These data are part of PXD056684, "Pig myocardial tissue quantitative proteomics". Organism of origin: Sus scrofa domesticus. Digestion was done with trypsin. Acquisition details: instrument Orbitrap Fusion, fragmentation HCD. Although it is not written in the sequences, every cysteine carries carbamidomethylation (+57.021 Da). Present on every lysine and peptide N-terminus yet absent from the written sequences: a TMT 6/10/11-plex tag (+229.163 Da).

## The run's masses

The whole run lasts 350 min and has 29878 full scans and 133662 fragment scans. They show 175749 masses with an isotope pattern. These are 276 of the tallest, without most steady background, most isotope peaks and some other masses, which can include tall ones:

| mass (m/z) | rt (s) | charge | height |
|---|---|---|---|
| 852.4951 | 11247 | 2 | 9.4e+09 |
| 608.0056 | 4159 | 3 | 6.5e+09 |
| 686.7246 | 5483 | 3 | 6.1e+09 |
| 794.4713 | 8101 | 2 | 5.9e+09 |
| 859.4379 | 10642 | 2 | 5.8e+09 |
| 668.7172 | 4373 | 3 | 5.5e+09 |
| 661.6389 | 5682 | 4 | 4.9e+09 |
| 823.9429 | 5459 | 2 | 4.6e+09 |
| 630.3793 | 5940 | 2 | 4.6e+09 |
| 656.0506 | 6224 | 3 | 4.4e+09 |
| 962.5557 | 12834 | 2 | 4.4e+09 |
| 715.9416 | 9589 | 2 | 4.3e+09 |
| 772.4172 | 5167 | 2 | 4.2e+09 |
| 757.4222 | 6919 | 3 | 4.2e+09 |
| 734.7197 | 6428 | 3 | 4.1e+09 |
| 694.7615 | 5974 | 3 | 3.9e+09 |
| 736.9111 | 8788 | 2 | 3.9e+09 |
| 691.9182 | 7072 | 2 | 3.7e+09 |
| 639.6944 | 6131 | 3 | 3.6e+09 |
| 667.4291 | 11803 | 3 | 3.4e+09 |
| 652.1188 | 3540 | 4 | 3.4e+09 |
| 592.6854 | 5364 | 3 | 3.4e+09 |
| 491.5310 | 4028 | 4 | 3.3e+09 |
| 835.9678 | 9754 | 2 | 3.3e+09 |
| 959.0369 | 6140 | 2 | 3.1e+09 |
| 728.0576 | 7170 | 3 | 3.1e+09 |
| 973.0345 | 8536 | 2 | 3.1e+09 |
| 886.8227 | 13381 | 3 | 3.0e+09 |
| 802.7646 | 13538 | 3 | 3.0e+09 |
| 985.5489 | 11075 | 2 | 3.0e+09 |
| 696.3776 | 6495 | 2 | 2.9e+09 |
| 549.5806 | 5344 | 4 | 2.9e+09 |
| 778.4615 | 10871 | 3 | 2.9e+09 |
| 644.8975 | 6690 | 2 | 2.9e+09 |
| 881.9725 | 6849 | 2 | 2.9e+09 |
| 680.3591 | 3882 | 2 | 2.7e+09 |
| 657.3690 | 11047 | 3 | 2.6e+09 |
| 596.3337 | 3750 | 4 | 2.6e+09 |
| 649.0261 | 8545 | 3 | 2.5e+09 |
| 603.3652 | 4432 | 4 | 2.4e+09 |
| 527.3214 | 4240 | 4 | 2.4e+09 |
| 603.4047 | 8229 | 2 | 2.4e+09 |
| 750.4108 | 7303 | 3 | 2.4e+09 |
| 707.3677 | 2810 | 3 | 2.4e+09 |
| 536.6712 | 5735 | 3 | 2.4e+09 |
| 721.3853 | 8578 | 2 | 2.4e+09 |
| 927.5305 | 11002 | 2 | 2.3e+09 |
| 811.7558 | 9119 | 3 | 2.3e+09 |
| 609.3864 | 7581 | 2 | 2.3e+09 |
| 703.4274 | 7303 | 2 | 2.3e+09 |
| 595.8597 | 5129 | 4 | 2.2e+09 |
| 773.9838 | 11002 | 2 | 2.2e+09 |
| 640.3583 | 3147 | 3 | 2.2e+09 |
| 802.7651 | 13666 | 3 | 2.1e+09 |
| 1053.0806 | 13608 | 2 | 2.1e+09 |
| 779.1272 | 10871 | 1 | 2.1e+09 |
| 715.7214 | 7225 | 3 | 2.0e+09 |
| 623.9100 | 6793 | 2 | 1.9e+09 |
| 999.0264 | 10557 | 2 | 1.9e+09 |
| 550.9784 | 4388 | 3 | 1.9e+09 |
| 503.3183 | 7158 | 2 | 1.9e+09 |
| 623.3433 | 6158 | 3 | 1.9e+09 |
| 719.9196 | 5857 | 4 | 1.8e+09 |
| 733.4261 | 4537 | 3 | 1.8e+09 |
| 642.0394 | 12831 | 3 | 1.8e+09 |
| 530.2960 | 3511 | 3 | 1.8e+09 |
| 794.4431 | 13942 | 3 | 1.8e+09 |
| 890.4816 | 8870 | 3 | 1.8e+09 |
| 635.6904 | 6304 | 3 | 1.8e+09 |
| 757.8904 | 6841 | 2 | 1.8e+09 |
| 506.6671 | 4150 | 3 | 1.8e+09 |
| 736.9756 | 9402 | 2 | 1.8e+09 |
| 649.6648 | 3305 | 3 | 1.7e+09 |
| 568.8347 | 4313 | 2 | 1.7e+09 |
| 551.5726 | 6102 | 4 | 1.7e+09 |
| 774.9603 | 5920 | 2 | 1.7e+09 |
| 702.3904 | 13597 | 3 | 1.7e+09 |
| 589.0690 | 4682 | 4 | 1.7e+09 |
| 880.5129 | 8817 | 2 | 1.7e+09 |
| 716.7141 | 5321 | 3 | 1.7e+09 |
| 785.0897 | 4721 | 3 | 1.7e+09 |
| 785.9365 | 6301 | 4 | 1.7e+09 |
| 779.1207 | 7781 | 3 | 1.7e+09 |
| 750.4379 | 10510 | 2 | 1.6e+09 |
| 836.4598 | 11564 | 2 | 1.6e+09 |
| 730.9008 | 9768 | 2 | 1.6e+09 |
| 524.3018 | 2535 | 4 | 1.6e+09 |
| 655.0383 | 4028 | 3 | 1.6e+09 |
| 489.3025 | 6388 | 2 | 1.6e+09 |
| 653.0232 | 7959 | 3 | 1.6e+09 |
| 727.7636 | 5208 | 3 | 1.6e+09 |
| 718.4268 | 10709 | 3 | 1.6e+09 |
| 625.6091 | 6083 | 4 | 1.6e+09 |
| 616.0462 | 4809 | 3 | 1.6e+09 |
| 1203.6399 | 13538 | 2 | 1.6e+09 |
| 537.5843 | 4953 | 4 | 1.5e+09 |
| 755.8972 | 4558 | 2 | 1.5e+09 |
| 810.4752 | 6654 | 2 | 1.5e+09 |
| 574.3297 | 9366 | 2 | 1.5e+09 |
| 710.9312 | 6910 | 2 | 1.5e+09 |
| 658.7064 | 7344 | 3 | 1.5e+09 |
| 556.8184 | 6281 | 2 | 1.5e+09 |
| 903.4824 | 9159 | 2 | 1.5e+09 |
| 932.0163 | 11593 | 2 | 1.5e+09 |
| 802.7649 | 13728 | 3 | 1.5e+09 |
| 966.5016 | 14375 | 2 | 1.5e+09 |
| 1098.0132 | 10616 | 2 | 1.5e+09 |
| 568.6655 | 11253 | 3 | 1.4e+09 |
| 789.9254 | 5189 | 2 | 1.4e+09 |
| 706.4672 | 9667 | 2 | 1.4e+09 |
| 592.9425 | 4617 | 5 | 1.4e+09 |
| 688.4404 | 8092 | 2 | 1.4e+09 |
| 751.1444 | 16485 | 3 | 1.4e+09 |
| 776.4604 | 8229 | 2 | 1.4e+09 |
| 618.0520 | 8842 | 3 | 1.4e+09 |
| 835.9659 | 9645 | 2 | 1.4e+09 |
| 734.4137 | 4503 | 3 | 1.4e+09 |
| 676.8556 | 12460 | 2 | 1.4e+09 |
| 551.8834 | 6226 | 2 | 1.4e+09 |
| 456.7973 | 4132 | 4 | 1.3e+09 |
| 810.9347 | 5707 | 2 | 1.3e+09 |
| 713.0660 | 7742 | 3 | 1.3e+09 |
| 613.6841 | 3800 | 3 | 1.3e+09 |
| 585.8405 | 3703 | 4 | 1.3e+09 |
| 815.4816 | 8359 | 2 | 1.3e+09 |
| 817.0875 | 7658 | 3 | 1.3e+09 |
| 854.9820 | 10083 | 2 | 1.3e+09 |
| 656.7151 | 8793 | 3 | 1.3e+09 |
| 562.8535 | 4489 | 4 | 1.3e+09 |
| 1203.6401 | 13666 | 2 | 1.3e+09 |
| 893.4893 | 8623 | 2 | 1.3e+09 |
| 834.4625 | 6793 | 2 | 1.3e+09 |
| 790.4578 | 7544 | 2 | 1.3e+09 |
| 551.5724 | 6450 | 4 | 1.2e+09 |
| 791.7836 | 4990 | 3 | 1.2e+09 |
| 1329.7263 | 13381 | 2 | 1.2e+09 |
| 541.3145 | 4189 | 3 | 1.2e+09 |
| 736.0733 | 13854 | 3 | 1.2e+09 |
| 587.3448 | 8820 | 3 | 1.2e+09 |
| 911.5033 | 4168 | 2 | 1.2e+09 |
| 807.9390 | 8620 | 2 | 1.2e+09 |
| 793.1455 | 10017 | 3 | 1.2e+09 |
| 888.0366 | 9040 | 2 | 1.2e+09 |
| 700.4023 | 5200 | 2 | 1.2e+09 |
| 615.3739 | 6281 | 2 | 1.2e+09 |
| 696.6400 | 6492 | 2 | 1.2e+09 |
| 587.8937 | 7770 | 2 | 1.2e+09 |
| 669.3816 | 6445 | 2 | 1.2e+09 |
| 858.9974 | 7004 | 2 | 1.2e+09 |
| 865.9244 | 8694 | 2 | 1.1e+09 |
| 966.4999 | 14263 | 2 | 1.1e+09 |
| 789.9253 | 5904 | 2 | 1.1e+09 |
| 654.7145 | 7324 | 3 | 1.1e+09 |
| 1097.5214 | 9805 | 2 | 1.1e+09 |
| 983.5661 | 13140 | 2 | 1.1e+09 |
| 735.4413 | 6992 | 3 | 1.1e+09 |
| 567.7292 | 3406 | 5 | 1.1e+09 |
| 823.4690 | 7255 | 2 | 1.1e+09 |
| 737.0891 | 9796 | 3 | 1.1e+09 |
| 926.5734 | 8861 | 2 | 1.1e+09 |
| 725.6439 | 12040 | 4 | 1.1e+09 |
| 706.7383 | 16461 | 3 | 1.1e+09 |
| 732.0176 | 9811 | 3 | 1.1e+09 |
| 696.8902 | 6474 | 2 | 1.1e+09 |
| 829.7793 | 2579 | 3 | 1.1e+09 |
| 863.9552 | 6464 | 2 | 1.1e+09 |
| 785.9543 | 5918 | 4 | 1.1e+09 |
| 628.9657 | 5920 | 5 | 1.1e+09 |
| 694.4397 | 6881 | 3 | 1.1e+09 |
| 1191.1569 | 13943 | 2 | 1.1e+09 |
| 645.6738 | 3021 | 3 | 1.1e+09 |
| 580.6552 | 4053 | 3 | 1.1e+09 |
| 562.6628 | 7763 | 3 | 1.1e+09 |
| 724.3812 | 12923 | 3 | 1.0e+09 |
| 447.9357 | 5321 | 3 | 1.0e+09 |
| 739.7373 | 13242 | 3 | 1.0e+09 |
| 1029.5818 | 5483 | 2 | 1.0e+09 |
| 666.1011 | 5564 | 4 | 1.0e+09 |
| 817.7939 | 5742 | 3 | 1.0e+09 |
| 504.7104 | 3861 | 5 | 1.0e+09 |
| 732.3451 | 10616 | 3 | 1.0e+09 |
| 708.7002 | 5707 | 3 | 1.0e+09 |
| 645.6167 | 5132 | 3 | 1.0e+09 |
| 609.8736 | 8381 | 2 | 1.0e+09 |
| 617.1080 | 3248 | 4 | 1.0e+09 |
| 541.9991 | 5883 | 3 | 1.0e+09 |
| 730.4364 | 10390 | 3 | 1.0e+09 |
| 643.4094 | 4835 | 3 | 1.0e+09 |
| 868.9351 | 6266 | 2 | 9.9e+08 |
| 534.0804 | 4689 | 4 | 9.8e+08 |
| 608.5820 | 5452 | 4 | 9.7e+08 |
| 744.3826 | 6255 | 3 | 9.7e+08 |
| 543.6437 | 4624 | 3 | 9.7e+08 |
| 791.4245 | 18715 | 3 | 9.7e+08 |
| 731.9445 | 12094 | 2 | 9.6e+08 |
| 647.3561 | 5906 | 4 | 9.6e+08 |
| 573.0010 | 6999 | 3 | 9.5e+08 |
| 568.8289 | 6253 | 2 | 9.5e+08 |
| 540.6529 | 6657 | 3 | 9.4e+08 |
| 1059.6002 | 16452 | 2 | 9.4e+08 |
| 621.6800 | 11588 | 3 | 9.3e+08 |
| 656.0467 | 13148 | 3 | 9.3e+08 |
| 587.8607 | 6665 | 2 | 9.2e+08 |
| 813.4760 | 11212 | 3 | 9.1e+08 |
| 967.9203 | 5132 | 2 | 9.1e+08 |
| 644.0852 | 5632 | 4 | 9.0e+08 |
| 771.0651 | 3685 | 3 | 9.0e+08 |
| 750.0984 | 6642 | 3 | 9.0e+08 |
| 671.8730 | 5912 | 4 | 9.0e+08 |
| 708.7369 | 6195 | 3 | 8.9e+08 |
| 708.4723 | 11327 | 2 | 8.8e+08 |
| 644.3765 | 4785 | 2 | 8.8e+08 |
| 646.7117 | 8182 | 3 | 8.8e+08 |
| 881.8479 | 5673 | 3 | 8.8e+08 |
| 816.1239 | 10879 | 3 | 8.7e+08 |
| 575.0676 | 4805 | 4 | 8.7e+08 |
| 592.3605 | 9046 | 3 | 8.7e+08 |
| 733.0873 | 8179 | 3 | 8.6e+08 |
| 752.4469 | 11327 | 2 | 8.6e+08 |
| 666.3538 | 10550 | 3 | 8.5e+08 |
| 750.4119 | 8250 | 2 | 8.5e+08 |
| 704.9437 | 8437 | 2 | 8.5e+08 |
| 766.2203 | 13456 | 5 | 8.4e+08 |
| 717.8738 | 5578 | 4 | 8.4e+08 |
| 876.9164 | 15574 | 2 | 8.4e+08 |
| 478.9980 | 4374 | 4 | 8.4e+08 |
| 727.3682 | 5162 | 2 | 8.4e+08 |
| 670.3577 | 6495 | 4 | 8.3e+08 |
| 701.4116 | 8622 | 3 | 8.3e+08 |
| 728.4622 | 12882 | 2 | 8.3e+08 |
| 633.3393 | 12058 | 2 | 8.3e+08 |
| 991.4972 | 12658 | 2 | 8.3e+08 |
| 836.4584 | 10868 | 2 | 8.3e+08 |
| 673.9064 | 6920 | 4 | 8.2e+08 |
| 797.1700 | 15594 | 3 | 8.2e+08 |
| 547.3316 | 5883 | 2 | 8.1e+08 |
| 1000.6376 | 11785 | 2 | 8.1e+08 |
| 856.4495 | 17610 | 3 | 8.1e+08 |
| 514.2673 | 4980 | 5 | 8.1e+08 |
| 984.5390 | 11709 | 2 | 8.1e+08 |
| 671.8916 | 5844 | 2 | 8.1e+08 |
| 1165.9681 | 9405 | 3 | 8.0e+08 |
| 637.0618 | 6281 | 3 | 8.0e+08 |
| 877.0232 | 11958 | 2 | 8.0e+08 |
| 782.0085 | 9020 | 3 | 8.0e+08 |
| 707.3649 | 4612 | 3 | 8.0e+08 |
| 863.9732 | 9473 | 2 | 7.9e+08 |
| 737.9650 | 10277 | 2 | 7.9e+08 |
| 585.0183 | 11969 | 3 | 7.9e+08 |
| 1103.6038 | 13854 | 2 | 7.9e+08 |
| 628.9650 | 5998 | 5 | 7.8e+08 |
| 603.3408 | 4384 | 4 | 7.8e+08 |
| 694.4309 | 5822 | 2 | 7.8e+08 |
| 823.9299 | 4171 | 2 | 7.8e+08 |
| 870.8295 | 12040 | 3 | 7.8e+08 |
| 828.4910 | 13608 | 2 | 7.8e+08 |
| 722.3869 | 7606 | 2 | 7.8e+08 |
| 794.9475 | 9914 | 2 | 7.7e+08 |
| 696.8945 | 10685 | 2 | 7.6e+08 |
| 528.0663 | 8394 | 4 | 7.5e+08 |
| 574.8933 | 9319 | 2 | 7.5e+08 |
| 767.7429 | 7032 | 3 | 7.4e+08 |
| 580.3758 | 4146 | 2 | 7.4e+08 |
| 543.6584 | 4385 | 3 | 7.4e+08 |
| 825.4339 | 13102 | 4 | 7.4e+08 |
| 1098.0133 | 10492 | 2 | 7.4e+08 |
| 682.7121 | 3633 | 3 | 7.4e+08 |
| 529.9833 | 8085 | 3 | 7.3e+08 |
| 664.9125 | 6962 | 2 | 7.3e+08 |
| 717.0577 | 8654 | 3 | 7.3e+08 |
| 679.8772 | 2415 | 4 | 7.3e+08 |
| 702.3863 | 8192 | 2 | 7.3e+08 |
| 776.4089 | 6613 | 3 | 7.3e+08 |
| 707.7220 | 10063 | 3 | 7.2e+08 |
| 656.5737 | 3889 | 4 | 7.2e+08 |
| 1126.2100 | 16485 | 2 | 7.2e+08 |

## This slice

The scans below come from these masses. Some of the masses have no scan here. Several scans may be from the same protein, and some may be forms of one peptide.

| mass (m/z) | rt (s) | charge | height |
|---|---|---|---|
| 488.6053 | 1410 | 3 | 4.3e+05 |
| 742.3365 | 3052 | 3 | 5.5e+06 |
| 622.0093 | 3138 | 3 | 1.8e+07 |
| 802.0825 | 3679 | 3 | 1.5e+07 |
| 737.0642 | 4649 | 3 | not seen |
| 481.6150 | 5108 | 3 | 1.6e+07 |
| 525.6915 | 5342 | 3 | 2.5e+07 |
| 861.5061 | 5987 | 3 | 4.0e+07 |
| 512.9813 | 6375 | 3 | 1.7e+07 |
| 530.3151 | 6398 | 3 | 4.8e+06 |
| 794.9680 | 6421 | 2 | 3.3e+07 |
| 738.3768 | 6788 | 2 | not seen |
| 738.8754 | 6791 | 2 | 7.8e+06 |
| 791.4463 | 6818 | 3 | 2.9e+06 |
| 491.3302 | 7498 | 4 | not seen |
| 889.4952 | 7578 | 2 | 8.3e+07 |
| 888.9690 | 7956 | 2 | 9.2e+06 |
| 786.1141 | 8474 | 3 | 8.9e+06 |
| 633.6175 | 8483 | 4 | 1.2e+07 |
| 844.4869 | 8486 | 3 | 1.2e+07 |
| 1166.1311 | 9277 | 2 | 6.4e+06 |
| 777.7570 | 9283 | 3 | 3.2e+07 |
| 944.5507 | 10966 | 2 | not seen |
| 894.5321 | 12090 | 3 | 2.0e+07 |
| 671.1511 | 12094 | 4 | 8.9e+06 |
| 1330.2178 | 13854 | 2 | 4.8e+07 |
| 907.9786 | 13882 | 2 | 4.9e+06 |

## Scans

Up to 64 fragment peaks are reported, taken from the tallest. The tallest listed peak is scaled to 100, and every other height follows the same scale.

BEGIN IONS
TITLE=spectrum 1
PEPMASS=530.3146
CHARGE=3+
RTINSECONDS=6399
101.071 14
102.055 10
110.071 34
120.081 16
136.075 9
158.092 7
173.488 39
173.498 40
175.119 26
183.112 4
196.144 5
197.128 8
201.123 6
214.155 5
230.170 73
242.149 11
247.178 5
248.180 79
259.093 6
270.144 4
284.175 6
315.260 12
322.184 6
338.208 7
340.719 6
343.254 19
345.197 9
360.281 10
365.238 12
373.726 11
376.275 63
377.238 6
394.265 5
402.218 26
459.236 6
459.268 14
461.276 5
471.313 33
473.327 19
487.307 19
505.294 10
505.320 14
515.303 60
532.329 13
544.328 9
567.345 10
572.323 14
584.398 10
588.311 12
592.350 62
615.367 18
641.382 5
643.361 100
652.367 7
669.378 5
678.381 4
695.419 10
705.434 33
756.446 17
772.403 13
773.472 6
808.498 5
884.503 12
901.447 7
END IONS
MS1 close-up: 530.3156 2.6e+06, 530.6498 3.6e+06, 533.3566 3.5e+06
Peptide call: DGLQLQLSEK
Estimated confidence: 99%
Other contenders: -
From: non-specific serine/threonine protein kinase (A0A8D1NFF7)
Ion assignments: y1 (376.275); y2 (505.320); y3 (592.350); y4 (705.434); b1 (345.197); b2 (402.218); b3 (515.303); b4 (643.361); b5 (756.446); b6 (884.503); a3 (487.307); a4 (615.367); imm Q (101.071); imm E (102.055); tag ion (230.170)

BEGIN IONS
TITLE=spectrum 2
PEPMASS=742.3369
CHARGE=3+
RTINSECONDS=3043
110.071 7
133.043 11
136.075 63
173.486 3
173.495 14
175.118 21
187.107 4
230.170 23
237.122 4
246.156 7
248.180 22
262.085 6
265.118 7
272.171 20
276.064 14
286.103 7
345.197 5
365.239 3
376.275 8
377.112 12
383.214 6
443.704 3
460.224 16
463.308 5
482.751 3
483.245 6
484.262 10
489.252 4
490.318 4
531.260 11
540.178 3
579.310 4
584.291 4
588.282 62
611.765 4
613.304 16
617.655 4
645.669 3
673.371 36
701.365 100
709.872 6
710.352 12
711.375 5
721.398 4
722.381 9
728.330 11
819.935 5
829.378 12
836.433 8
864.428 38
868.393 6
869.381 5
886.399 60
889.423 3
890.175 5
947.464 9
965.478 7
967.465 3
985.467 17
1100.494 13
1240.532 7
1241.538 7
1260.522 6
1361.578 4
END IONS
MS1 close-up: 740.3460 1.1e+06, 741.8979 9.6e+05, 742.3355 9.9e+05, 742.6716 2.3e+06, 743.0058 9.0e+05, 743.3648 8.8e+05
Peptide call: DDAGLYTCDVGTDETHAR
Estimated confidence: 99%
Other contenders: -
From: non-specific serine/threonine protein kinase (A0A8D1NFF7)
Ion assignments: y1 (175.118); y2 (246.156); y3 (383.214); y4 (484.262); y5 (613.304); y6 (728.330); y7 (829.378); y8 (886.399); y8++ (443.704); y9 (985.467); y10 (1100.494); y11 (1260.522); y12 (1361.578); b1 (345.197); b2 (460.224); b3 (531.260); b4 (588.282); b5 (701.365); b6 (864.428); b7 (965.478); b9 (1240.532); y8-H2O (868.393); y9-H2O (967.465); b7-H2O (947.464); a5 (673.371); a6 (836.433); int. YT-CO (237.122); int. TC (262.085); int. YT (265.118); int. CD (276.064); int. TCD (377.112); int. YTCD (540.178); imm H (110.071); imm C(cam) (133.043); imm Y (136.075); tag ion (230.170); b9 13C (1241.538)

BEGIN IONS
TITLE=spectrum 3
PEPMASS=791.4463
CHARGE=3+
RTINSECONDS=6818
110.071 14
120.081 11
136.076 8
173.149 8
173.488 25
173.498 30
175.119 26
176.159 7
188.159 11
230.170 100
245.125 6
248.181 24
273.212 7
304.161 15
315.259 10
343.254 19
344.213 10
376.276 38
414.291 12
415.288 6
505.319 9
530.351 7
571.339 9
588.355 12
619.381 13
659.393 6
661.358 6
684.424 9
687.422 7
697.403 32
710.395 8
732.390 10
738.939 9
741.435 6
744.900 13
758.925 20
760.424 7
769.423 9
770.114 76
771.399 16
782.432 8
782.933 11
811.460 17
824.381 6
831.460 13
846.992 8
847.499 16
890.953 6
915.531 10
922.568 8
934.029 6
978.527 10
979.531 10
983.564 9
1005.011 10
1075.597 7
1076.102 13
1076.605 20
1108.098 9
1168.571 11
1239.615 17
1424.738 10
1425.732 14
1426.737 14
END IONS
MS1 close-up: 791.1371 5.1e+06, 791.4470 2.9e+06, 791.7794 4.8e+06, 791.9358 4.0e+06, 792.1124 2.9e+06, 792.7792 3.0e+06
Peptide call: NVQIVRPLEDVEVM[Oxidation]EK
Estimated confidence: 90%
Other contenders: -
From: non-specific serine/threonine protein kinase (A0A8D1NFF7)
Ion assignments: y1 (376.276); y2 (505.319); y6 (979.531); b1 (344.213); b3 (571.339); b4 (684.424); b10++ (697.403); b12++ (811.460); y3-CH4SO (588.355); y4-CH4SO (687.422); y6-CH4SO (915.531); b6-NH3 (922.568); a2 (415.288); parent-CH4SO+++ (770.114); tag ion (230.170)
Probably co-isolated: LAGCTVFITGASR [z=2] - y1 (175.119); b2 (414.291); b5 (732.390); b6 (831.460); b7 (978.527); y11 (1168.571); y12 (1239.615)

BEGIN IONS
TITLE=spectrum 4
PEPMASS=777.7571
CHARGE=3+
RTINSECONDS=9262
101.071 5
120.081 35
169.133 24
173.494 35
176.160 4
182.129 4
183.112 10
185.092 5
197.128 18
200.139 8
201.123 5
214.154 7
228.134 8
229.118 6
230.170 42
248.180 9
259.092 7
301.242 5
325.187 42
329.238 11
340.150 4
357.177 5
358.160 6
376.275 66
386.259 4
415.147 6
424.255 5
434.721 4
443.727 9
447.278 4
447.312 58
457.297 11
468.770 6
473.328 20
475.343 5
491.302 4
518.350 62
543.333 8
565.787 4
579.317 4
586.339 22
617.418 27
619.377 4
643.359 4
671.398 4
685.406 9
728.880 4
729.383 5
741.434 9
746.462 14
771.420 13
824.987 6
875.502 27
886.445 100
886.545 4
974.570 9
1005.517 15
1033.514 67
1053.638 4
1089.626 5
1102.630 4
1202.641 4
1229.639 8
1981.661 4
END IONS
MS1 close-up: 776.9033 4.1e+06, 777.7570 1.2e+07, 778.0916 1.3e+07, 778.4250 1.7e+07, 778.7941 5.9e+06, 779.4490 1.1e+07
Peptide call: VGAEGQDFPVQVEEVAAK
Estimated confidence: 99%
Other contenders: -
From: non-specific serine/threonine protein kinase (A0A8D1NFF7)
Ion assignments: y1 (376.275); y2 (447.312); y3 (518.350); y4 (617.418); y5 (746.462); y6 (875.502); y7 (974.570); y8 (1102.630); b1 (329.238); b2 (386.259); b3 (457.297); b4 (586.339); b5 (643.359); b6 (771.420); b7 (886.445); b8 (1033.514); b10 (1229.639); a1 (301.242); a8 (1005.517); int. PV-CO (169.133); int. PV (197.128); int. VQ-CO (200.139); int. VE-CO (201.123); int. VQ (228.134); int. VE (229.118); int. EE (259.092); int. PVQ (325.187); int. VEE-H2O (340.150); int. QVE (357.177); int. VEE (358.160); int. PVQV (424.255); imm Q (101.071); imm F (120.081); tag ion (230.170)

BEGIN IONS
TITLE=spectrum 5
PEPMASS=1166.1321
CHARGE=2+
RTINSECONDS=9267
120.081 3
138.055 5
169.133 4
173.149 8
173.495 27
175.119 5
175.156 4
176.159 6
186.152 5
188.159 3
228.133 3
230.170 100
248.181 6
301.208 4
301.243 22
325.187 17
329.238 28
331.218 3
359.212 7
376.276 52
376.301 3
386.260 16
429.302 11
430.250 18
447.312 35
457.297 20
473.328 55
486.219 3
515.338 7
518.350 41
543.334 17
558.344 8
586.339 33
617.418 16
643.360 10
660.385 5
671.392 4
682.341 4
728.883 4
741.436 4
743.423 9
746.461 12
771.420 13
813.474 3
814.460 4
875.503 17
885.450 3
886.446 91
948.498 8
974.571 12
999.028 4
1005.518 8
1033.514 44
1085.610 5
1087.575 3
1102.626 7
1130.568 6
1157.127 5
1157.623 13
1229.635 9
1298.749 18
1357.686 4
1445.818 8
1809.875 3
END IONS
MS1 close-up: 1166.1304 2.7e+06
Same neutral mass as scan 4, in a different charge state and at about the same time. Shared peaks include that scan's y1, y2, y3, y4, y5, y6, y7 and y8.
Peptide call: VGAEGQDFPVQVEEVAAK
Estimated confidence: 99%
Other contenders: -
From: non-specific serine/threonine protein kinase (A0A8D1NFF7)
Ion assignments: y1 (376.276); y2 (447.312); y3 (518.350); y4 (617.418); y5 (746.461); y6 (875.503); y7 (974.571); y8 (1102.626); y10 (1298.749); y11 (1445.818); b1 (329.238); b2 (386.260); b3 (457.297); b4 (586.339); b5 (643.360); b6 (771.420); b7 (886.446); b8 (1033.514); b9 (1130.568); b10 (1229.635); b11 (1357.686); y8-NH3 (1085.610); a1 (301.243); a3 (429.302); a4 (558.344); a6 (743.423); a8 (1005.518); parent-H2O++ (1157.127); parent-NH3++ (1157.623); int. VQ (228.133); int. PVQ (325.187); int. QVEE (486.219); int. PVQVEE (682.341); imm F (120.081); tag ion (230.170)

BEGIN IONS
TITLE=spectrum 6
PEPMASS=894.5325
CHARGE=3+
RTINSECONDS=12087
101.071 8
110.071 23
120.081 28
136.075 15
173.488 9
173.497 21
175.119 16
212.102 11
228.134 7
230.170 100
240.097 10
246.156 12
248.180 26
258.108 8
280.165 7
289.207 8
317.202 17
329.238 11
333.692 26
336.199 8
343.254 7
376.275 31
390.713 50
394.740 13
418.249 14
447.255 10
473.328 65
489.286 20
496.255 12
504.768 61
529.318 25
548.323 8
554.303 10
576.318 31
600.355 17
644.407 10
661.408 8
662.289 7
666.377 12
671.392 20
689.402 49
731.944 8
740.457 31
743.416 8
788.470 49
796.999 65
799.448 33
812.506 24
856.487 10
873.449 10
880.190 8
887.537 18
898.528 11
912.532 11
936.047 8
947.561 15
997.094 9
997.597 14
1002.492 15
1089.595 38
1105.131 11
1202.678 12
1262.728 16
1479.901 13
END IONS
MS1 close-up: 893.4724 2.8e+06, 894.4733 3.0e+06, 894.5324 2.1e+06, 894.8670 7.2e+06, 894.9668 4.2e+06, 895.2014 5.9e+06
Peptide call: STASLVVSDIPTVLTRPLEPK
Estimated confidence: 99%
Other contenders: -
From: non-specific serine/threonine protein kinase (A0A8D1NFF7)
Ion assignments: y1 (376.275); y2 (473.328); y5 (812.506); y11 (1479.901); y11++ (740.457); y12++ (796.999); y15++ (947.561); y16++ (997.094); b1 (317.202); b2 (418.249); b3 (489.286); b4 (576.318); b5 (689.402); b6 (788.470); b7 (887.537); b9 (1089.595); b10 (1202.678); b19++ (1105.131); y11-NH3++ (731.944); b5-H2O (671.392); a1 (289.207); a4 (548.323); a5 (661.408); tag ion (230.170); y16++ 13C (997.597)

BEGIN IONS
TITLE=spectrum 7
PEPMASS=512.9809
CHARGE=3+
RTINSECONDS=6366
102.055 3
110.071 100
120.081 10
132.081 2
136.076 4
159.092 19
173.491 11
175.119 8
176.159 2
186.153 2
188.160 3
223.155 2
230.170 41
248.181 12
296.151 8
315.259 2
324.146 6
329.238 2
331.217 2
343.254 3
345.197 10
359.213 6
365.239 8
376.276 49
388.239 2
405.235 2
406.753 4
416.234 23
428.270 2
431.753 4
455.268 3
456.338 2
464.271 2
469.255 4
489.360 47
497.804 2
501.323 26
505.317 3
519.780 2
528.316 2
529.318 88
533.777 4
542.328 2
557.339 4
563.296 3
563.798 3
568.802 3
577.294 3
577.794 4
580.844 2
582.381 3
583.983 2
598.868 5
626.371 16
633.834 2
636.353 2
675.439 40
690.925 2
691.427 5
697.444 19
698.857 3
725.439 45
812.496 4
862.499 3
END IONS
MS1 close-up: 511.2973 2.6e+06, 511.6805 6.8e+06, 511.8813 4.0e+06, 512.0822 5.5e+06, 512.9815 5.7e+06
Peptide call: EGIPVHWLK
Estimated confidence: 99%
Other contenders: -
From: non-specific serine/threonine protein kinase (A0A8D1NFF7)
Ion assignments: y1 (376.276); y2 (489.360); y3 (675.439); y4 (812.496); y4++ (406.753); b1 (359.213); b2 (416.234); b3 (529.318); b4 (626.371); b5 (725.439); b6 (862.499); b6++ (431.753); a1 (331.217); a2 (388.239); a3 (501.323); a5 (697.444); int. HW-CO (296.151); int. HW (324.146); imm E (102.055); imm H (110.071); imm W (159.092); tag ion (230.170)

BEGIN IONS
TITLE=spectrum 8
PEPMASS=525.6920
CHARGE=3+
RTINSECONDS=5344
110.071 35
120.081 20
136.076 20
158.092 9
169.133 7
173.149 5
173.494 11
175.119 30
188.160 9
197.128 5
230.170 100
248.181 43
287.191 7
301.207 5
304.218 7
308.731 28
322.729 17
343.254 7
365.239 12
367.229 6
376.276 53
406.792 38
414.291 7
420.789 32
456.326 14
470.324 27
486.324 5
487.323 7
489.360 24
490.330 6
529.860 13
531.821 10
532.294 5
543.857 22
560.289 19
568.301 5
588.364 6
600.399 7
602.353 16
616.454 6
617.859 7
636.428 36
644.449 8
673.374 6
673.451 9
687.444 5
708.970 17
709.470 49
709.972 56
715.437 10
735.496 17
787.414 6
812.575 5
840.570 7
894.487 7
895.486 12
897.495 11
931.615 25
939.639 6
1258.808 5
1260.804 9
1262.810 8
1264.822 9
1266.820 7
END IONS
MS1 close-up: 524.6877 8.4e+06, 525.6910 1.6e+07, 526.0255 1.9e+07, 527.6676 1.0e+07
Peptide call: GKPVVFLK
Estimated confidence: 99%
Other contenders: -
From: non-specific serine/threonine protein kinase (A0A8D1NFF7)
Ion assignments: y1 (376.276); y2 (489.360); y3 (636.428); y4 (735.496); y6 (931.615); b1 (287.191); b2 (644.449); b2++ (322.729); b4 (840.570); b4++ (420.789); b5 (939.639); b5++ (470.324); b6++ (543.857); b7++ (600.399); a2 (616.454); a4 (812.575); imm F (120.081); tag ion (230.170)

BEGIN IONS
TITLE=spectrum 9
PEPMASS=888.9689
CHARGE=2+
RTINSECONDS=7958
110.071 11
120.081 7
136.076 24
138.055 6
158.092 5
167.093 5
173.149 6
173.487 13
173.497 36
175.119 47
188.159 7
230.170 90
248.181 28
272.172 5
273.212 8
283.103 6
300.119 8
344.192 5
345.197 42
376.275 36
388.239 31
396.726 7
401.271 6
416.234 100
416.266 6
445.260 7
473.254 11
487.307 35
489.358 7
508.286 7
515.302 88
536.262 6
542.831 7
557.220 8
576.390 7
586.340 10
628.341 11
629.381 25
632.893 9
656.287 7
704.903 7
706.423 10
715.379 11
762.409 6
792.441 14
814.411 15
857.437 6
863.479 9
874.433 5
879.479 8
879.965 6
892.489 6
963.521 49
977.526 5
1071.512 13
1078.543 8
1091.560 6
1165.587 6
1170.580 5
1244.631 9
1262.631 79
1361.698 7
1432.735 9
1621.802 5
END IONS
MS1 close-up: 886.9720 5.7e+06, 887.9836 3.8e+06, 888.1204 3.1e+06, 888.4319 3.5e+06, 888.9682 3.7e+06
Peptide call: DAVPSDAGEVVFSVR
Estimated confidence: 99%
Other contenders: -
From: non-specific serine/threonine protein kinase (A0A8D1NFF7)
Ion assignments: y1 (175.119); y4 (508.286); y6 (706.423); y8 (892.489); y9 (963.521); y10 (1078.543); y11 (1165.587); y12 (1262.631); y13 (1361.698); y14 (1432.735); b1 (345.197); b2 (416.234); b3 (515.302); b6 (814.411); b9 (1071.512); b10 (1170.580); y1-NH3 (158.092); y3-NH3 (344.192); y9-H2O++ (473.254); y12-H2O (1244.631); a2 (388.239); a3 (487.307); parent-H2O++ (879.965); int. PSD (300.119); int. PSDAGE (557.220); imm F (120.081); tag ion (230.170)

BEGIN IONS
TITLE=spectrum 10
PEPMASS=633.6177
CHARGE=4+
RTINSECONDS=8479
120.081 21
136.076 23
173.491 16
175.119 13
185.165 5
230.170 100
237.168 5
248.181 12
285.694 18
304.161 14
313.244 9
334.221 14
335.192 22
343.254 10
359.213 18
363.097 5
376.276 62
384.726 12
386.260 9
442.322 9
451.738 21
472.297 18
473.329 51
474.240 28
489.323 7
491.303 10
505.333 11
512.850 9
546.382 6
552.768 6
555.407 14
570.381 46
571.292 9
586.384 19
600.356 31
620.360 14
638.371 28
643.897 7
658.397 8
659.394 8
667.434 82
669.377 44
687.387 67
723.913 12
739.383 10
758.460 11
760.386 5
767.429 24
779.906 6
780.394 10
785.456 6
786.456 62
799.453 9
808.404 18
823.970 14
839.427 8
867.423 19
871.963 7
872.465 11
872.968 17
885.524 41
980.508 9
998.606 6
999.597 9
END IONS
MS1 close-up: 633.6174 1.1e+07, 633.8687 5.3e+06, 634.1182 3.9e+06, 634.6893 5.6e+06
Peptide call: ELQSVVLSCDFKPPPK
Estimated confidence: 99%
Other contenders: -
From: non-specific serine/threonine protein kinase (A0A8D1NFF7)
Ion assignments: y1 (376.276); y2 (473.329); y2++ (237.168); y3 (570.381); y3++ (285.694); y4 (667.434); y4++ (334.221); y5++ (512.850); y6++ (586.384); y7++ (643.897); y8++ (723.913); y9++ (767.429); y10++ (823.970); b1 (359.213); b2 (472.297); b3 (600.356); b4 (687.387); b5 (786.456); b6 (885.524); b7 (998.606); b4-H2O (669.377); a4 (659.394); a5 (758.460); int. SCD (363.097); int. FK (505.333); int. DFK (620.360); int. CDFK (780.394); imm F (120.081); tag ion (230.170)

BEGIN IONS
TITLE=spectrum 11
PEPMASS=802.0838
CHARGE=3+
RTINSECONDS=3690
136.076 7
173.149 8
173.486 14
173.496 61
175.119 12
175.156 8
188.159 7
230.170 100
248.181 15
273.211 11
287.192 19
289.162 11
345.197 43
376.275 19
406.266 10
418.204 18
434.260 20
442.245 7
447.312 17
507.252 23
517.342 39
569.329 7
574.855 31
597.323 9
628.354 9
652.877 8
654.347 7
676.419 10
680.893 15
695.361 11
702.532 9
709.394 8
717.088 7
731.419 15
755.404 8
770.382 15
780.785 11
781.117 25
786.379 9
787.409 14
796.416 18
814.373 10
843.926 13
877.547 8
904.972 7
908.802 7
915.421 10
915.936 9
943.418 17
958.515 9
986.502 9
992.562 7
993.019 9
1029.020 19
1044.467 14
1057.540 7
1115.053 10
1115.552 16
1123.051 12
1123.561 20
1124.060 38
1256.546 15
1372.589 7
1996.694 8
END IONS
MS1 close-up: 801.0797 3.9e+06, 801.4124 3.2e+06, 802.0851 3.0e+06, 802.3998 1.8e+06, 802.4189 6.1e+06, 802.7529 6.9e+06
Peptide call: GFYGCETPDDKTQAK
Estimated confidence: 99%
Other contenders: -
From: non-specific serine/threonine protein kinase (A0A8D1NFF7)
Ion assignments: y1 (376.275); y2 (447.312); y4 (676.419); y5++ (517.342); y6++ (574.855); y8++ (680.893); y9++ (731.419); b1 (287.192); b2 (434.260); b3 (597.323); b4 (654.347); b5 (814.373); b6 (943.418); b7 (1044.467); b9 (1256.546); a2 (406.266); a3 (569.329); a5 (786.379); a6 (915.421); parent-NH3+++ (796.416); imm Y (136.076); tag ion (230.170)

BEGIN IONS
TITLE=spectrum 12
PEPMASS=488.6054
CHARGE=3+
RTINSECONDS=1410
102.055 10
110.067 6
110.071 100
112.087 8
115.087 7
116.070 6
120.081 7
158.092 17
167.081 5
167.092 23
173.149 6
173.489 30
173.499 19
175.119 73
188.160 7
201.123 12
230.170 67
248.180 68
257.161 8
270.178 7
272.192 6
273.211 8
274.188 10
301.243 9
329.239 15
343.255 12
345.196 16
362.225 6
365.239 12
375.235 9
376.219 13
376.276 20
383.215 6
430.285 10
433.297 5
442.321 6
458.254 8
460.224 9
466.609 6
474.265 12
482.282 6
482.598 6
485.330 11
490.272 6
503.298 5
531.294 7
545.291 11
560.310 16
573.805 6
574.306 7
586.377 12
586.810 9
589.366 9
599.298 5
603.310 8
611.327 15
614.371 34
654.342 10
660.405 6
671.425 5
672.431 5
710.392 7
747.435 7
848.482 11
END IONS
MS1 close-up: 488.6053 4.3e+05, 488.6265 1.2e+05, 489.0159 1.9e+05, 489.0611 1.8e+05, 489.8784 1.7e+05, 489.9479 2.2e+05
Peptide call: DDRTSATLTVR
Estimated confidence: 99%
Other contenders: -
From: non-specific serine/threonine protein kinase (A0A8D1NFF7)
Ion assignments: y1 (175.119); y2 (274.188); y3 (375.235); y5 (589.366); y6 (660.405); y7 (747.435); y8 (848.482); y10++ (560.310); b1 (345.196); b2 (460.224); b8++ (545.291); y1-NH3 (158.092); y2-NH3 (257.161); b3-NH3 (599.298); b9-H2O++ (586.810); parent-H2O+++ (482.598); imm R-NH3 (112.087); tag ion (230.170)
Probably co-isolated: VVGEHVEVHAR [z=3] - y3 (383.215); y4 (482.282); b3 (485.330); y5 (611.327); b4 (614.371); y6 (710.392)

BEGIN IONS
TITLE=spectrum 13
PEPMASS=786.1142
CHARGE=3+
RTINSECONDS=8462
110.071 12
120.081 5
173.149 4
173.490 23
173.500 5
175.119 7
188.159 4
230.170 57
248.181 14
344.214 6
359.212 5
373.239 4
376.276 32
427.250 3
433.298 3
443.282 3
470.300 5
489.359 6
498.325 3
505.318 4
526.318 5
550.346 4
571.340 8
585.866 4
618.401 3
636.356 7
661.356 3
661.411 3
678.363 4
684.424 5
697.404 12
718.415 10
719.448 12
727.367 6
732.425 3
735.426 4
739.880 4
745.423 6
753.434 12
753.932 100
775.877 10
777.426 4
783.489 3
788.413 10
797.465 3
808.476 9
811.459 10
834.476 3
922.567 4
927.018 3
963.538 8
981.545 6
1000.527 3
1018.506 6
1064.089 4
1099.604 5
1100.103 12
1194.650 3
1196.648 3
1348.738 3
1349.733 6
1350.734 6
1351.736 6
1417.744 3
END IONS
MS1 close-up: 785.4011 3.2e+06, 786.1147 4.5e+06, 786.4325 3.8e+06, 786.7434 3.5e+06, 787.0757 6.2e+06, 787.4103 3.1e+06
Relative to scan 3, the neutral mass is about 16.00 Da lighter. Shared peaks include that scan's b1, b3, b4, b10++, b12++, y1 and y2. Moved by the same mass: that scan's y6 to 963.538.
Peptide call: NVQIVRPLEDVEVMEK
Estimated confidence: 99%
Other contenders: -
From: non-specific serine/threonine protein kinase (A0A8D1NFF7)
Ion assignments: y1 (376.276); y2 (505.318); y3 (636.356); y4 (735.426); y6 (963.538); y10 (1417.744); b1 (344.214); b2 (443.282); b3 (571.340); b4 (684.424); b5 (783.489); b6++ (470.300); b10++ (697.404); b12++ (811.459); y4-H2O++ (359.212); b6-NH3 (922.567); tag ion (230.170)
Probably co-isolated: M[Oxidation]NVFDTELK [z=2] - y2 (489.359); y3 (618.401); y4 (719.448); y5 (834.476); y6 (981.545); y8 (1194.650)

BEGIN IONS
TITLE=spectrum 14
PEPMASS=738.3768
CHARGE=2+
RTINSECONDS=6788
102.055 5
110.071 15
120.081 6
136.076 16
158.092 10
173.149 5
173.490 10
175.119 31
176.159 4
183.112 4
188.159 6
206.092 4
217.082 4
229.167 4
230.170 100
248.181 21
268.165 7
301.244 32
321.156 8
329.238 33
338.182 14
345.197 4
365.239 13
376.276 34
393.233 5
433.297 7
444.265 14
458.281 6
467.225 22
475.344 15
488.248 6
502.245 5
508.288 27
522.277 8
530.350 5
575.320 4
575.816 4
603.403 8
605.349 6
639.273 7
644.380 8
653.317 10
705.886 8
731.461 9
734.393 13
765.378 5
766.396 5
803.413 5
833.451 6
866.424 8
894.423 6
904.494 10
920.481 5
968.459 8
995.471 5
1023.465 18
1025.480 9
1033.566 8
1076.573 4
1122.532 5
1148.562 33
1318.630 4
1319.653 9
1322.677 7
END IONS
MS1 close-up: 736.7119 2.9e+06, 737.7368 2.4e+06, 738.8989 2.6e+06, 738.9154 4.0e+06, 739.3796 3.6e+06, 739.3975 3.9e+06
Peptide call: YEMISDGLYR
Estimated confidence: 90%
Other contenders: -
From: non-specific serine/threonine protein kinase (A0A8D1NFF7)
Ion assignments: y1 (175.119); y2 (338.182); y4 (508.288); b1 (393.233); b2 (522.277); b3 (653.317); b4 (766.396); b6 (968.459); b7 (1025.480); y1-NH3 (158.092); y2-NH3 (321.156); a1 (365.239); imm E (102.055); imm Y (136.076); tag ion (230.170)
Probably co-isolated: VDLSPYPTISR [z=2] - b2 (444.265); b4 (644.380); y7 (833.451); b6 (904.494); y8 (920.481); y9 (1033.566)

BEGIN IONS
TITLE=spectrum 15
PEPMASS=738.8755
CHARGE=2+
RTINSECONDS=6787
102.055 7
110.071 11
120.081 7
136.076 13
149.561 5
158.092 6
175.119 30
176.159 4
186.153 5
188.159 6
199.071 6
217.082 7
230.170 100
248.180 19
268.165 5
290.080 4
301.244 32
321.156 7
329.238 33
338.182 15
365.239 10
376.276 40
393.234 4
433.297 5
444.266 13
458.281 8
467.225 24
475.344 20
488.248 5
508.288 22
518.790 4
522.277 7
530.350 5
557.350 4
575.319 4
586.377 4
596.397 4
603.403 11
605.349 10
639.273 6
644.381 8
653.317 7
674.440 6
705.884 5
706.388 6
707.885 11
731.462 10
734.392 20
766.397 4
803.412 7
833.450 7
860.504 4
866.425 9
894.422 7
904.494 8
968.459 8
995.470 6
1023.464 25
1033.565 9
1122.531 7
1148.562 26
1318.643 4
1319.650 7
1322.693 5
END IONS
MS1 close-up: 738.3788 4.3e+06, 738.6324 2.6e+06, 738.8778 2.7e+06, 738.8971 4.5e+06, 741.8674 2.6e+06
Peptide call: YEMISDGLYR as its M+1 isotope
Estimated confidence: 99%
Other contenders: -
From: non-specific serine/threonine protein kinase (A0A8D1NFF7)
Ion assignments: y1 (175.119); y2 (338.182); y4 (508.288); b1 (393.234); b2 (522.277); b3 (653.317); b4 (766.397); b6 (968.459); y1-NH3 (158.092); y2-NH3 (321.156); a1 (365.239); imm E (102.055); imm Y (136.076); tag ion (230.170)

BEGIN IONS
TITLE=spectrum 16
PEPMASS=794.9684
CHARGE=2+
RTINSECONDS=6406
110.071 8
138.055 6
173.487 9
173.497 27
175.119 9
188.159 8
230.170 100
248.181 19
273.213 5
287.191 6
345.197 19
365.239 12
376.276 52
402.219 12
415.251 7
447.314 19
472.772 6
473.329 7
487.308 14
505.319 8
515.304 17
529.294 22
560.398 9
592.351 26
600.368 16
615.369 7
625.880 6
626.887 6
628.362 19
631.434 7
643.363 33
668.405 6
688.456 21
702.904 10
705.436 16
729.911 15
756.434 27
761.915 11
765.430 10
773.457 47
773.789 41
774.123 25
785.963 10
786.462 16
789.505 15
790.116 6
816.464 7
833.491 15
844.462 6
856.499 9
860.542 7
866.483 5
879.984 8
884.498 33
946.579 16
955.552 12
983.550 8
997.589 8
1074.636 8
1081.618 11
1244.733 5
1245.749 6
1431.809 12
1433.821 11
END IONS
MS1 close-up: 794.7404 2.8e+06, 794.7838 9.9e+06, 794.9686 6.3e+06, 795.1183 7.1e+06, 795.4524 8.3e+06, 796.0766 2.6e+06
Same neutral mass as scan 1, at another charge and at about the same time. Recurring here: that scan's b2, b3, b4, b6, y1, y2, y3 and y4.
Peptide call: DGLQLQLSEK
Estimated confidence: 99%
Other contenders: -
From: non-specific serine/threonine protein kinase (A0A8D1NFF7)
Ion assignments: y1 (376.276); y2 (505.319); y3 (592.351); y4 (705.436); y5 (833.491); y6 (946.579); y7 (1074.636); y9 (1244.733); b1 (345.197); b2 (402.219); b3 (515.304); b4 (643.363); b6 (884.498); b7 (997.589); y5-NH3 (816.464); a3 (487.308); a4 (615.369); parent-H2O++ (785.963); parent-NH3++ (786.462); tag ion (230.170)

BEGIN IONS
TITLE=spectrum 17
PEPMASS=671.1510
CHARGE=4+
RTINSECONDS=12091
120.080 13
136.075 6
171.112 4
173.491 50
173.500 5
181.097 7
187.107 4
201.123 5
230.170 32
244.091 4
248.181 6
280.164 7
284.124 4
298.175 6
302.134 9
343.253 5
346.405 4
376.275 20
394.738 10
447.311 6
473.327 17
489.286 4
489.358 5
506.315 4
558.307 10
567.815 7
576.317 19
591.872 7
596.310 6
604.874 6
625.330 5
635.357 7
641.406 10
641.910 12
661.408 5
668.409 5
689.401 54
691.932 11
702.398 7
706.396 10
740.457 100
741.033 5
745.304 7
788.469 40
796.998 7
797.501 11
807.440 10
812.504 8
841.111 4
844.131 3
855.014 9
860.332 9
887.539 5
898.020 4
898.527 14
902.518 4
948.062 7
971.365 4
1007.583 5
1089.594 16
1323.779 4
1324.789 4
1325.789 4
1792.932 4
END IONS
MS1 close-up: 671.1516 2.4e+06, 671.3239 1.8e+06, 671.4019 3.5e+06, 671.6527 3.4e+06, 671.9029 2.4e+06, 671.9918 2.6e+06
Same neutral mass as scan 6, at another charge and at about the same time. Shared peaks include that scan's b6, b7, b9, y1, y2, y5, y11++ and y12++.
Peptide call: STASLVVSDIPTVLTRPLEPK
Estimated confidence: 99%
Other contenders: -
From: non-specific serine/threonine protein kinase (A0A8D1NFF7)
Ion assignments: y1 (376.275); y2 (473.327); y5 (812.504); y8++ (591.872); y9++ (641.406); y10++ (691.932); y11++ (740.457); y12++ (796.998); y14++ (898.020); b3 (489.286); b4 (576.317); b5 (689.401); b6 (788.469); b7 (887.539); b9 (1089.594); b4-H2O (558.307); a5 (661.408); int. VS (187.107); int. SL (201.123); int. PTV-H2O (280.164); int. VSD-H2O (284.124); int. PTV (298.175); int. VSD (302.134); int. PTVLTR (668.409); tag ion (230.170); y9++ 13C (641.910); y12++ 13C (797.501)

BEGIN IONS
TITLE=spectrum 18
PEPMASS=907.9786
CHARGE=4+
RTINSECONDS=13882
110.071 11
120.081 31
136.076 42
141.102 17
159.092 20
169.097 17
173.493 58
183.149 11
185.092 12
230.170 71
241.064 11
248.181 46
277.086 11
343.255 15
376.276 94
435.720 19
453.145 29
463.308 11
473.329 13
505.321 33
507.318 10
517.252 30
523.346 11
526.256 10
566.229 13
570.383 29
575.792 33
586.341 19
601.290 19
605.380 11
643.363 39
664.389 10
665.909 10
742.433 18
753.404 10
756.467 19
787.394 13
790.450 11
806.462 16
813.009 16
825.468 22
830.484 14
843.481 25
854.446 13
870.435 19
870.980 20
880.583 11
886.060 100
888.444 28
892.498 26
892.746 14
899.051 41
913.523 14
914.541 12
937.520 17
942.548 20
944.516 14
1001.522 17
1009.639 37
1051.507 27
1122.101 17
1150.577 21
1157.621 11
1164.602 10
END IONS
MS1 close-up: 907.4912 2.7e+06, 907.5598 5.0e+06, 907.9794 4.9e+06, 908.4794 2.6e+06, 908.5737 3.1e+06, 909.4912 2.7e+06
Peptide call: GLQDVTVM[Oxidation]EPAPAWFECELSIPSVRPPK as its M+1 isotope
Estimated confidence: 65%
Other contenders: GLQDVTVMEP[Oxidation]APAWFECELSIPSVRPPK as its M+1 isotope (10%); GLQDVTVMEPAP[Oxidation]AWFECELSIPSVRPPK as its M+1 isotope (10%); GLQDVTVMEPAPAW[Oxidation]FECELSIPSVRPPK as its M+1 isotope (5%)
From: non-specific serine/threonine protein kinase (A0A8D1NFF7)
Ion assignments (best match): y1 (376.276); y2 (473.329); y3 (570.383); y7 (1009.639); y7++ (505.321); y9++ (605.380); y12++ (806.462); y13++ (870.980); y14++ (944.516); b4 (643.363); b5 (742.433); b6 (843.481); b7 (942.548); b6-H2O (825.468); imm F (120.081); imm W (159.092); tag ion (230.170)

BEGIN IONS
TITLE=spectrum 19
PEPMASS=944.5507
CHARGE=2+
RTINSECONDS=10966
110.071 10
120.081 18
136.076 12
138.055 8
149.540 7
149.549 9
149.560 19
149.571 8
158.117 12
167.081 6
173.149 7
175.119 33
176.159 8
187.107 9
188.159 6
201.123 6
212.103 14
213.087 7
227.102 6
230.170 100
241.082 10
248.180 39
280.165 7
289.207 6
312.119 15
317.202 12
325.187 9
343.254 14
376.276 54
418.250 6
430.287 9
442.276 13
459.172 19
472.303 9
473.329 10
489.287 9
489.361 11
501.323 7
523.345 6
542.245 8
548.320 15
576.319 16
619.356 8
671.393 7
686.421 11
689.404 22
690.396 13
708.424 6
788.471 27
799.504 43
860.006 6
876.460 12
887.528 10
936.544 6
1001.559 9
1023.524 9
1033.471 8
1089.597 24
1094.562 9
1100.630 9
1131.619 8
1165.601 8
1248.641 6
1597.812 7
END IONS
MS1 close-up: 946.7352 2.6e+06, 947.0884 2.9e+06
Relative to scan 17, this peptide measures about 793.49 Da lighter. The peaks in common include scan 17's b3, b4, b5, b6 and b9.
Peptide call: STASLVVSDIPTVLTR
Estimated confidence: 99%
Other contenders: -
From: non-specific serine/threonine protein kinase (A0A8D1NFF7)
Ion assignments: y1 (175.119); y6 (686.421); y7 (799.504); y9 (1001.559); y10 (1100.630); b1 (317.202); b2 (418.250); b3 (489.287); b4 (576.319); b5 (689.404); b6 (788.471); b9 (1089.597); b5-H2O (671.393); a1 (289.207); a4 (548.320); tag ion (230.170)

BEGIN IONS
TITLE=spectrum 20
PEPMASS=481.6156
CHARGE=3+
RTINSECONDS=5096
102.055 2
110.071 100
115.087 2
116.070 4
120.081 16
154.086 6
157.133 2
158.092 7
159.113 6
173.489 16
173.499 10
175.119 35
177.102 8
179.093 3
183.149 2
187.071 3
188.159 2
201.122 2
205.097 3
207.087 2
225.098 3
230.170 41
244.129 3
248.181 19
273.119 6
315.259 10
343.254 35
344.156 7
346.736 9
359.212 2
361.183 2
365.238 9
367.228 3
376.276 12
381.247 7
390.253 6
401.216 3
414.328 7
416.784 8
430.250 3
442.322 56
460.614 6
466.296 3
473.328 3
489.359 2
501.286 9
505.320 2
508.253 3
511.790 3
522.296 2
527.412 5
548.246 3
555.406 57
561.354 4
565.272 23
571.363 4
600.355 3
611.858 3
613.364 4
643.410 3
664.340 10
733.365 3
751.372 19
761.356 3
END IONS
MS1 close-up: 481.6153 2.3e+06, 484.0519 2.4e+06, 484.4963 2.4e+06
Peptide call: LVLHSVGFADR
Estimated confidence: 99%
Other contenders: -
From: non-specific serine/threonine protein kinase (A0A8D1NFF7)
Ion assignments: y1 (175.119); y3 (361.183); y4 (508.253); y5 (565.272); y6 (664.340); y7 (751.372); b1 (343.254); b2 (442.322); b3 (555.406); b4++ (346.736); b5++ (390.253); y1-NH3 (158.092); y2-NH3 (273.119); y3-NH3 (344.156); y5-NH3 (548.246); y7-H2O (733.365); b5-H2O++ (381.247); a1 (315.259); a2 (414.328); a3 (527.412); int. GF-CO (177.102); int. AD (187.071); int. GF (205.097); int. HS-H2O (207.087); int. HS (225.098); int. SVG (244.129); imm H (110.071); imm F (120.081); tag ion (230.170)

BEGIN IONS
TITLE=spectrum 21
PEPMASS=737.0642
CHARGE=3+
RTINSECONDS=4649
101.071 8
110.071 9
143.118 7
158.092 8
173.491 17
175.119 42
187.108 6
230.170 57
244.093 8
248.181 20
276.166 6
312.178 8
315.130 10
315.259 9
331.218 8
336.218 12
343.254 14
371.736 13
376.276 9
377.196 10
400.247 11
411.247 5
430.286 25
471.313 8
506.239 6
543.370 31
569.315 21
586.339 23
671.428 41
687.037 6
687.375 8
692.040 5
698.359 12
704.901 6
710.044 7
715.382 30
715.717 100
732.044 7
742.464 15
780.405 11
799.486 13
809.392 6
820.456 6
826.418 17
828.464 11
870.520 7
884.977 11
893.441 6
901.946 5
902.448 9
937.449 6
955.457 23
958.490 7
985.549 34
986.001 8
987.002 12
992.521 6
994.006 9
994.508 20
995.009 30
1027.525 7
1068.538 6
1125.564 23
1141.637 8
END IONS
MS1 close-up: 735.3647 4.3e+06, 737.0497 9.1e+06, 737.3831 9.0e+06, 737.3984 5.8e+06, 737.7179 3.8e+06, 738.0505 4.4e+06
Peptide call: TVLQAGADVGIEQEGTVHR
Estimated confidence: 99%
Other contenders: -
From: non-specific serine/threonine protein kinase (A0A8D1NFF7)
Ion assignments: y1 (175.119); y2 (312.178); y3 (411.247); y5 (569.315); y6 (698.359); y7 (826.418); y8 (955.457); y9 (1068.538); y10 (1125.564); b1 (331.218); b2 (430.286); b3 (543.370); b4 (671.428); b5 (742.464); b6 (799.486); b7 (870.520); b8 (985.549); b10 (1141.637); y1-NH3 (158.092); y7-NH3 (809.392); y8-H2O (937.449); int. GAD (244.093); int. QEG (315.130); imm Q (101.071); imm H (110.071); tag ion (230.170)

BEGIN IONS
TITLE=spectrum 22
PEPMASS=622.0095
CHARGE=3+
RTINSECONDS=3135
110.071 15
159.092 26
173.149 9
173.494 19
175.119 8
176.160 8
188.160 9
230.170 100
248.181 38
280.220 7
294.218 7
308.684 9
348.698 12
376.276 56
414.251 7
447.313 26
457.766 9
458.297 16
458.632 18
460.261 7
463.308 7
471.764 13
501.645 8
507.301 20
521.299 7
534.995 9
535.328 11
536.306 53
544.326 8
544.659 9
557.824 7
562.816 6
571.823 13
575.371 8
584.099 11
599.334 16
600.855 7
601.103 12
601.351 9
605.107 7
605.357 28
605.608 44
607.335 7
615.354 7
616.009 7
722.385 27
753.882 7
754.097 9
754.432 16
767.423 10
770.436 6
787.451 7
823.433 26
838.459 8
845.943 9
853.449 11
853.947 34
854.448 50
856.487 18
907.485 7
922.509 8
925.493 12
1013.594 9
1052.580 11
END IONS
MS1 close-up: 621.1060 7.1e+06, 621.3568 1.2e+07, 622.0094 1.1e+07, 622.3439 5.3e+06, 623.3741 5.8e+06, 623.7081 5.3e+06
Peptide call: TERPAASVTWCK
Estimated confidence: 99%
Other contenders: -
From: non-specific serine/threonine protein kinase (A0A8D1NFF7)
Ion assignments: y1 (376.276); y2 (536.306); y3 (722.385); y4 (823.433); y5 (922.509); b2 (460.261); b3++ (308.684); b7++ (471.764); b8++ (521.299); b9++ (571.823); b3-NH3 (599.334); b4-NH3++ (348.698); b5-NH3 (767.423); b6-NH3 (838.459); b7-NH3 (925.493); b9-H2O++ (562.816); parent-H2O+++ (616.009); imm W (159.092); tag ion (230.170)

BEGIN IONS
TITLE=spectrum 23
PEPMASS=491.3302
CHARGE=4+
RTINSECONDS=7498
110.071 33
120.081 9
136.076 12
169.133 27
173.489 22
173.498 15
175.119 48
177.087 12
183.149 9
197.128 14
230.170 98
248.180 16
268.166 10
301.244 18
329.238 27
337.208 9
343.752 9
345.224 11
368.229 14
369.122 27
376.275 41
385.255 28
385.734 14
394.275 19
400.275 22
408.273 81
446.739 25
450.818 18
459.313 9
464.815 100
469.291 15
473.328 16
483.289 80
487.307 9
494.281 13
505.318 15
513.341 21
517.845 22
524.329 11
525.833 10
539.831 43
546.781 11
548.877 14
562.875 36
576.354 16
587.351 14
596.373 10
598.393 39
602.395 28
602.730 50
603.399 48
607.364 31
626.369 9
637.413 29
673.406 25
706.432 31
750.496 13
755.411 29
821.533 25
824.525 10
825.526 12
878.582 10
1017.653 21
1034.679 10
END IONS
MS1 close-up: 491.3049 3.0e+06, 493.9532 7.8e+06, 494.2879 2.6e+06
Peptide call: VKELPVAILRPLR
Estimated confidence: 99%
Other contenders: -
From: non-specific serine/threonine protein kinase (A0A8D1NFF7)
Ion assignments: y1 (175.119); y3 (385.255); y9 (1034.679); y9++ (517.845); b1 (329.238); b2++ (343.752); b3++ (408.273); b4++ (464.815); b5++ (513.341); b6++ (562.875); b7++ (598.393); y3-NH3 (368.229); y4-NH3 (524.329); y5-NH3 (637.413); y6-NH3 (750.496); y7-NH3 (821.533); y9-NH3 (1017.653); a1 (301.244); int. PVA (268.166); tag ion (230.170)

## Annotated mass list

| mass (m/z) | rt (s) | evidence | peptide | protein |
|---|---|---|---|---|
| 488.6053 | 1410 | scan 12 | DDRTSATLTVR | non-specific serine/threonine protein kinase (A0A8D1NFF7) |
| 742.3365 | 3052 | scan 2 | DDAGLYTCDVGTDETHAR | non-specific serine/threonine protein kinase (A0A8D1NFF7) |
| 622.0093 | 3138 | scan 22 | TERPAASVTWCK | non-specific serine/threonine protein kinase (A0A8D1NFF7) |
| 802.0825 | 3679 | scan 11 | GFYGCETPDDKTQAK | non-specific serine/threonine protein kinase (A0A8D1NFF7) |
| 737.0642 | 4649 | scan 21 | TVLQAGADVGIEQEGTVHR | non-specific serine/threonine protein kinase (A0A8D1NFF7) |
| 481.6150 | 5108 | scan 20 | LVLHSVGFADR | non-specific serine/threonine protein kinase (A0A8D1NFF7) |
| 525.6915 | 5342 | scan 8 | GKPVVFLK | non-specific serine/threonine protein kinase (A0A8D1NFF7) |
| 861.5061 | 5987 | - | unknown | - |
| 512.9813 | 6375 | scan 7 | EGIPVHWLK | non-specific serine/threonine protein kinase (A0A8D1NFF7) |
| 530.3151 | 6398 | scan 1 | DGLQLQLSEK | non-specific serine/threonine protein kinase (A0A8D1NFF7) |
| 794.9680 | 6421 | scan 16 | DGLQLQLSEK | non-specific serine/threonine protein kinase (A0A8D1NFF7) |
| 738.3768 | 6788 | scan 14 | YEMISDGLYR | non-specific serine/threonine protein kinase (A0A8D1NFF7) |
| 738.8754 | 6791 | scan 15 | YEMISDGLYR as its M+1 isotope | non-specific serine/threonine protein kinase (A0A8D1NFF7) |
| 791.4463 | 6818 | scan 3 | NVQIVRPLEDVEVM[Oxidation]EK | non-specific serine/threonine protein kinase (A0A8D1NFF7) |
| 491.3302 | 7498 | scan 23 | VKELPVAILRPLR | non-specific serine/threonine protein kinase (A0A8D1NFF7) |
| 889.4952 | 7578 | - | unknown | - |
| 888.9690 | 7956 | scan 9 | DAVPSDAGEVVFSVR | non-specific serine/threonine protein kinase (A0A8D1NFF7) |
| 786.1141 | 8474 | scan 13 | NVQIVRPLEDVEVMEK | non-specific serine/threonine protein kinase (A0A8D1NFF7) |
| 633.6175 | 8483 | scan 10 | ELQSVVLSCDFKPPPK | non-specific serine/threonine protein kinase (A0A8D1NFF7) |
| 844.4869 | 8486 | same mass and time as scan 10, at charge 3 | ELQSVVLSCDFKPPPK | non-specific serine/threonine protein kinase (A0A8D1NFF7) |
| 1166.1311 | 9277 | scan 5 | VGAEGQDFPVQVEEVAAK | non-specific serine/threonine protein kinase (A0A8D1NFF7) |
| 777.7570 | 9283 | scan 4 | VGAEGQDFPVQVEEVAAK | non-specific serine/threonine protein kinase (A0A8D1NFF7) |
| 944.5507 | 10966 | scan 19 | STASLVVSDIPTVLTR | non-specific serine/threonine protein kinase (A0A8D1NFF7) |
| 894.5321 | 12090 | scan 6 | STASLVVSDIPTVLTRPLEPK | non-specific serine/threonine protein kinase (A0A8D1NFF7) |
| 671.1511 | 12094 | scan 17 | STASLVVSDIPTVLTRPLEPK | non-specific serine/threonine protein kinase (A0A8D1NFF7) |
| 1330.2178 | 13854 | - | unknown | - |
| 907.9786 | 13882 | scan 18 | GLQDVTVM[Oxidation]EPAPAWFECELSIPSVRPPK as its M+1 isotope (site uncertain) | non-specific serine/threonine protein kinase (A0A8D1NFF7) |

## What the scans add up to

- Scans 1, 2, 3, 4, 5, 6, 7, 8, 9, 10, 11, 12, 13, 14, 15, 16, 17, 18, 19, 20, 21, 22 and 23: 18 peptides of non-specific serine/threonine protein kinase (A0A8D1NFF7). These scans cover residues 2127-2144, 2218-2228, 2268-2277, 2378-2403, 2499-2514, 2612-2624, 2662-2671, 2711-2738, 2744-2762, 2785-2805, 2809-2824, 2971-2978, 3038-3055, 3125-3139, 3180-3188 and 3266-3277 of its 7155 residues.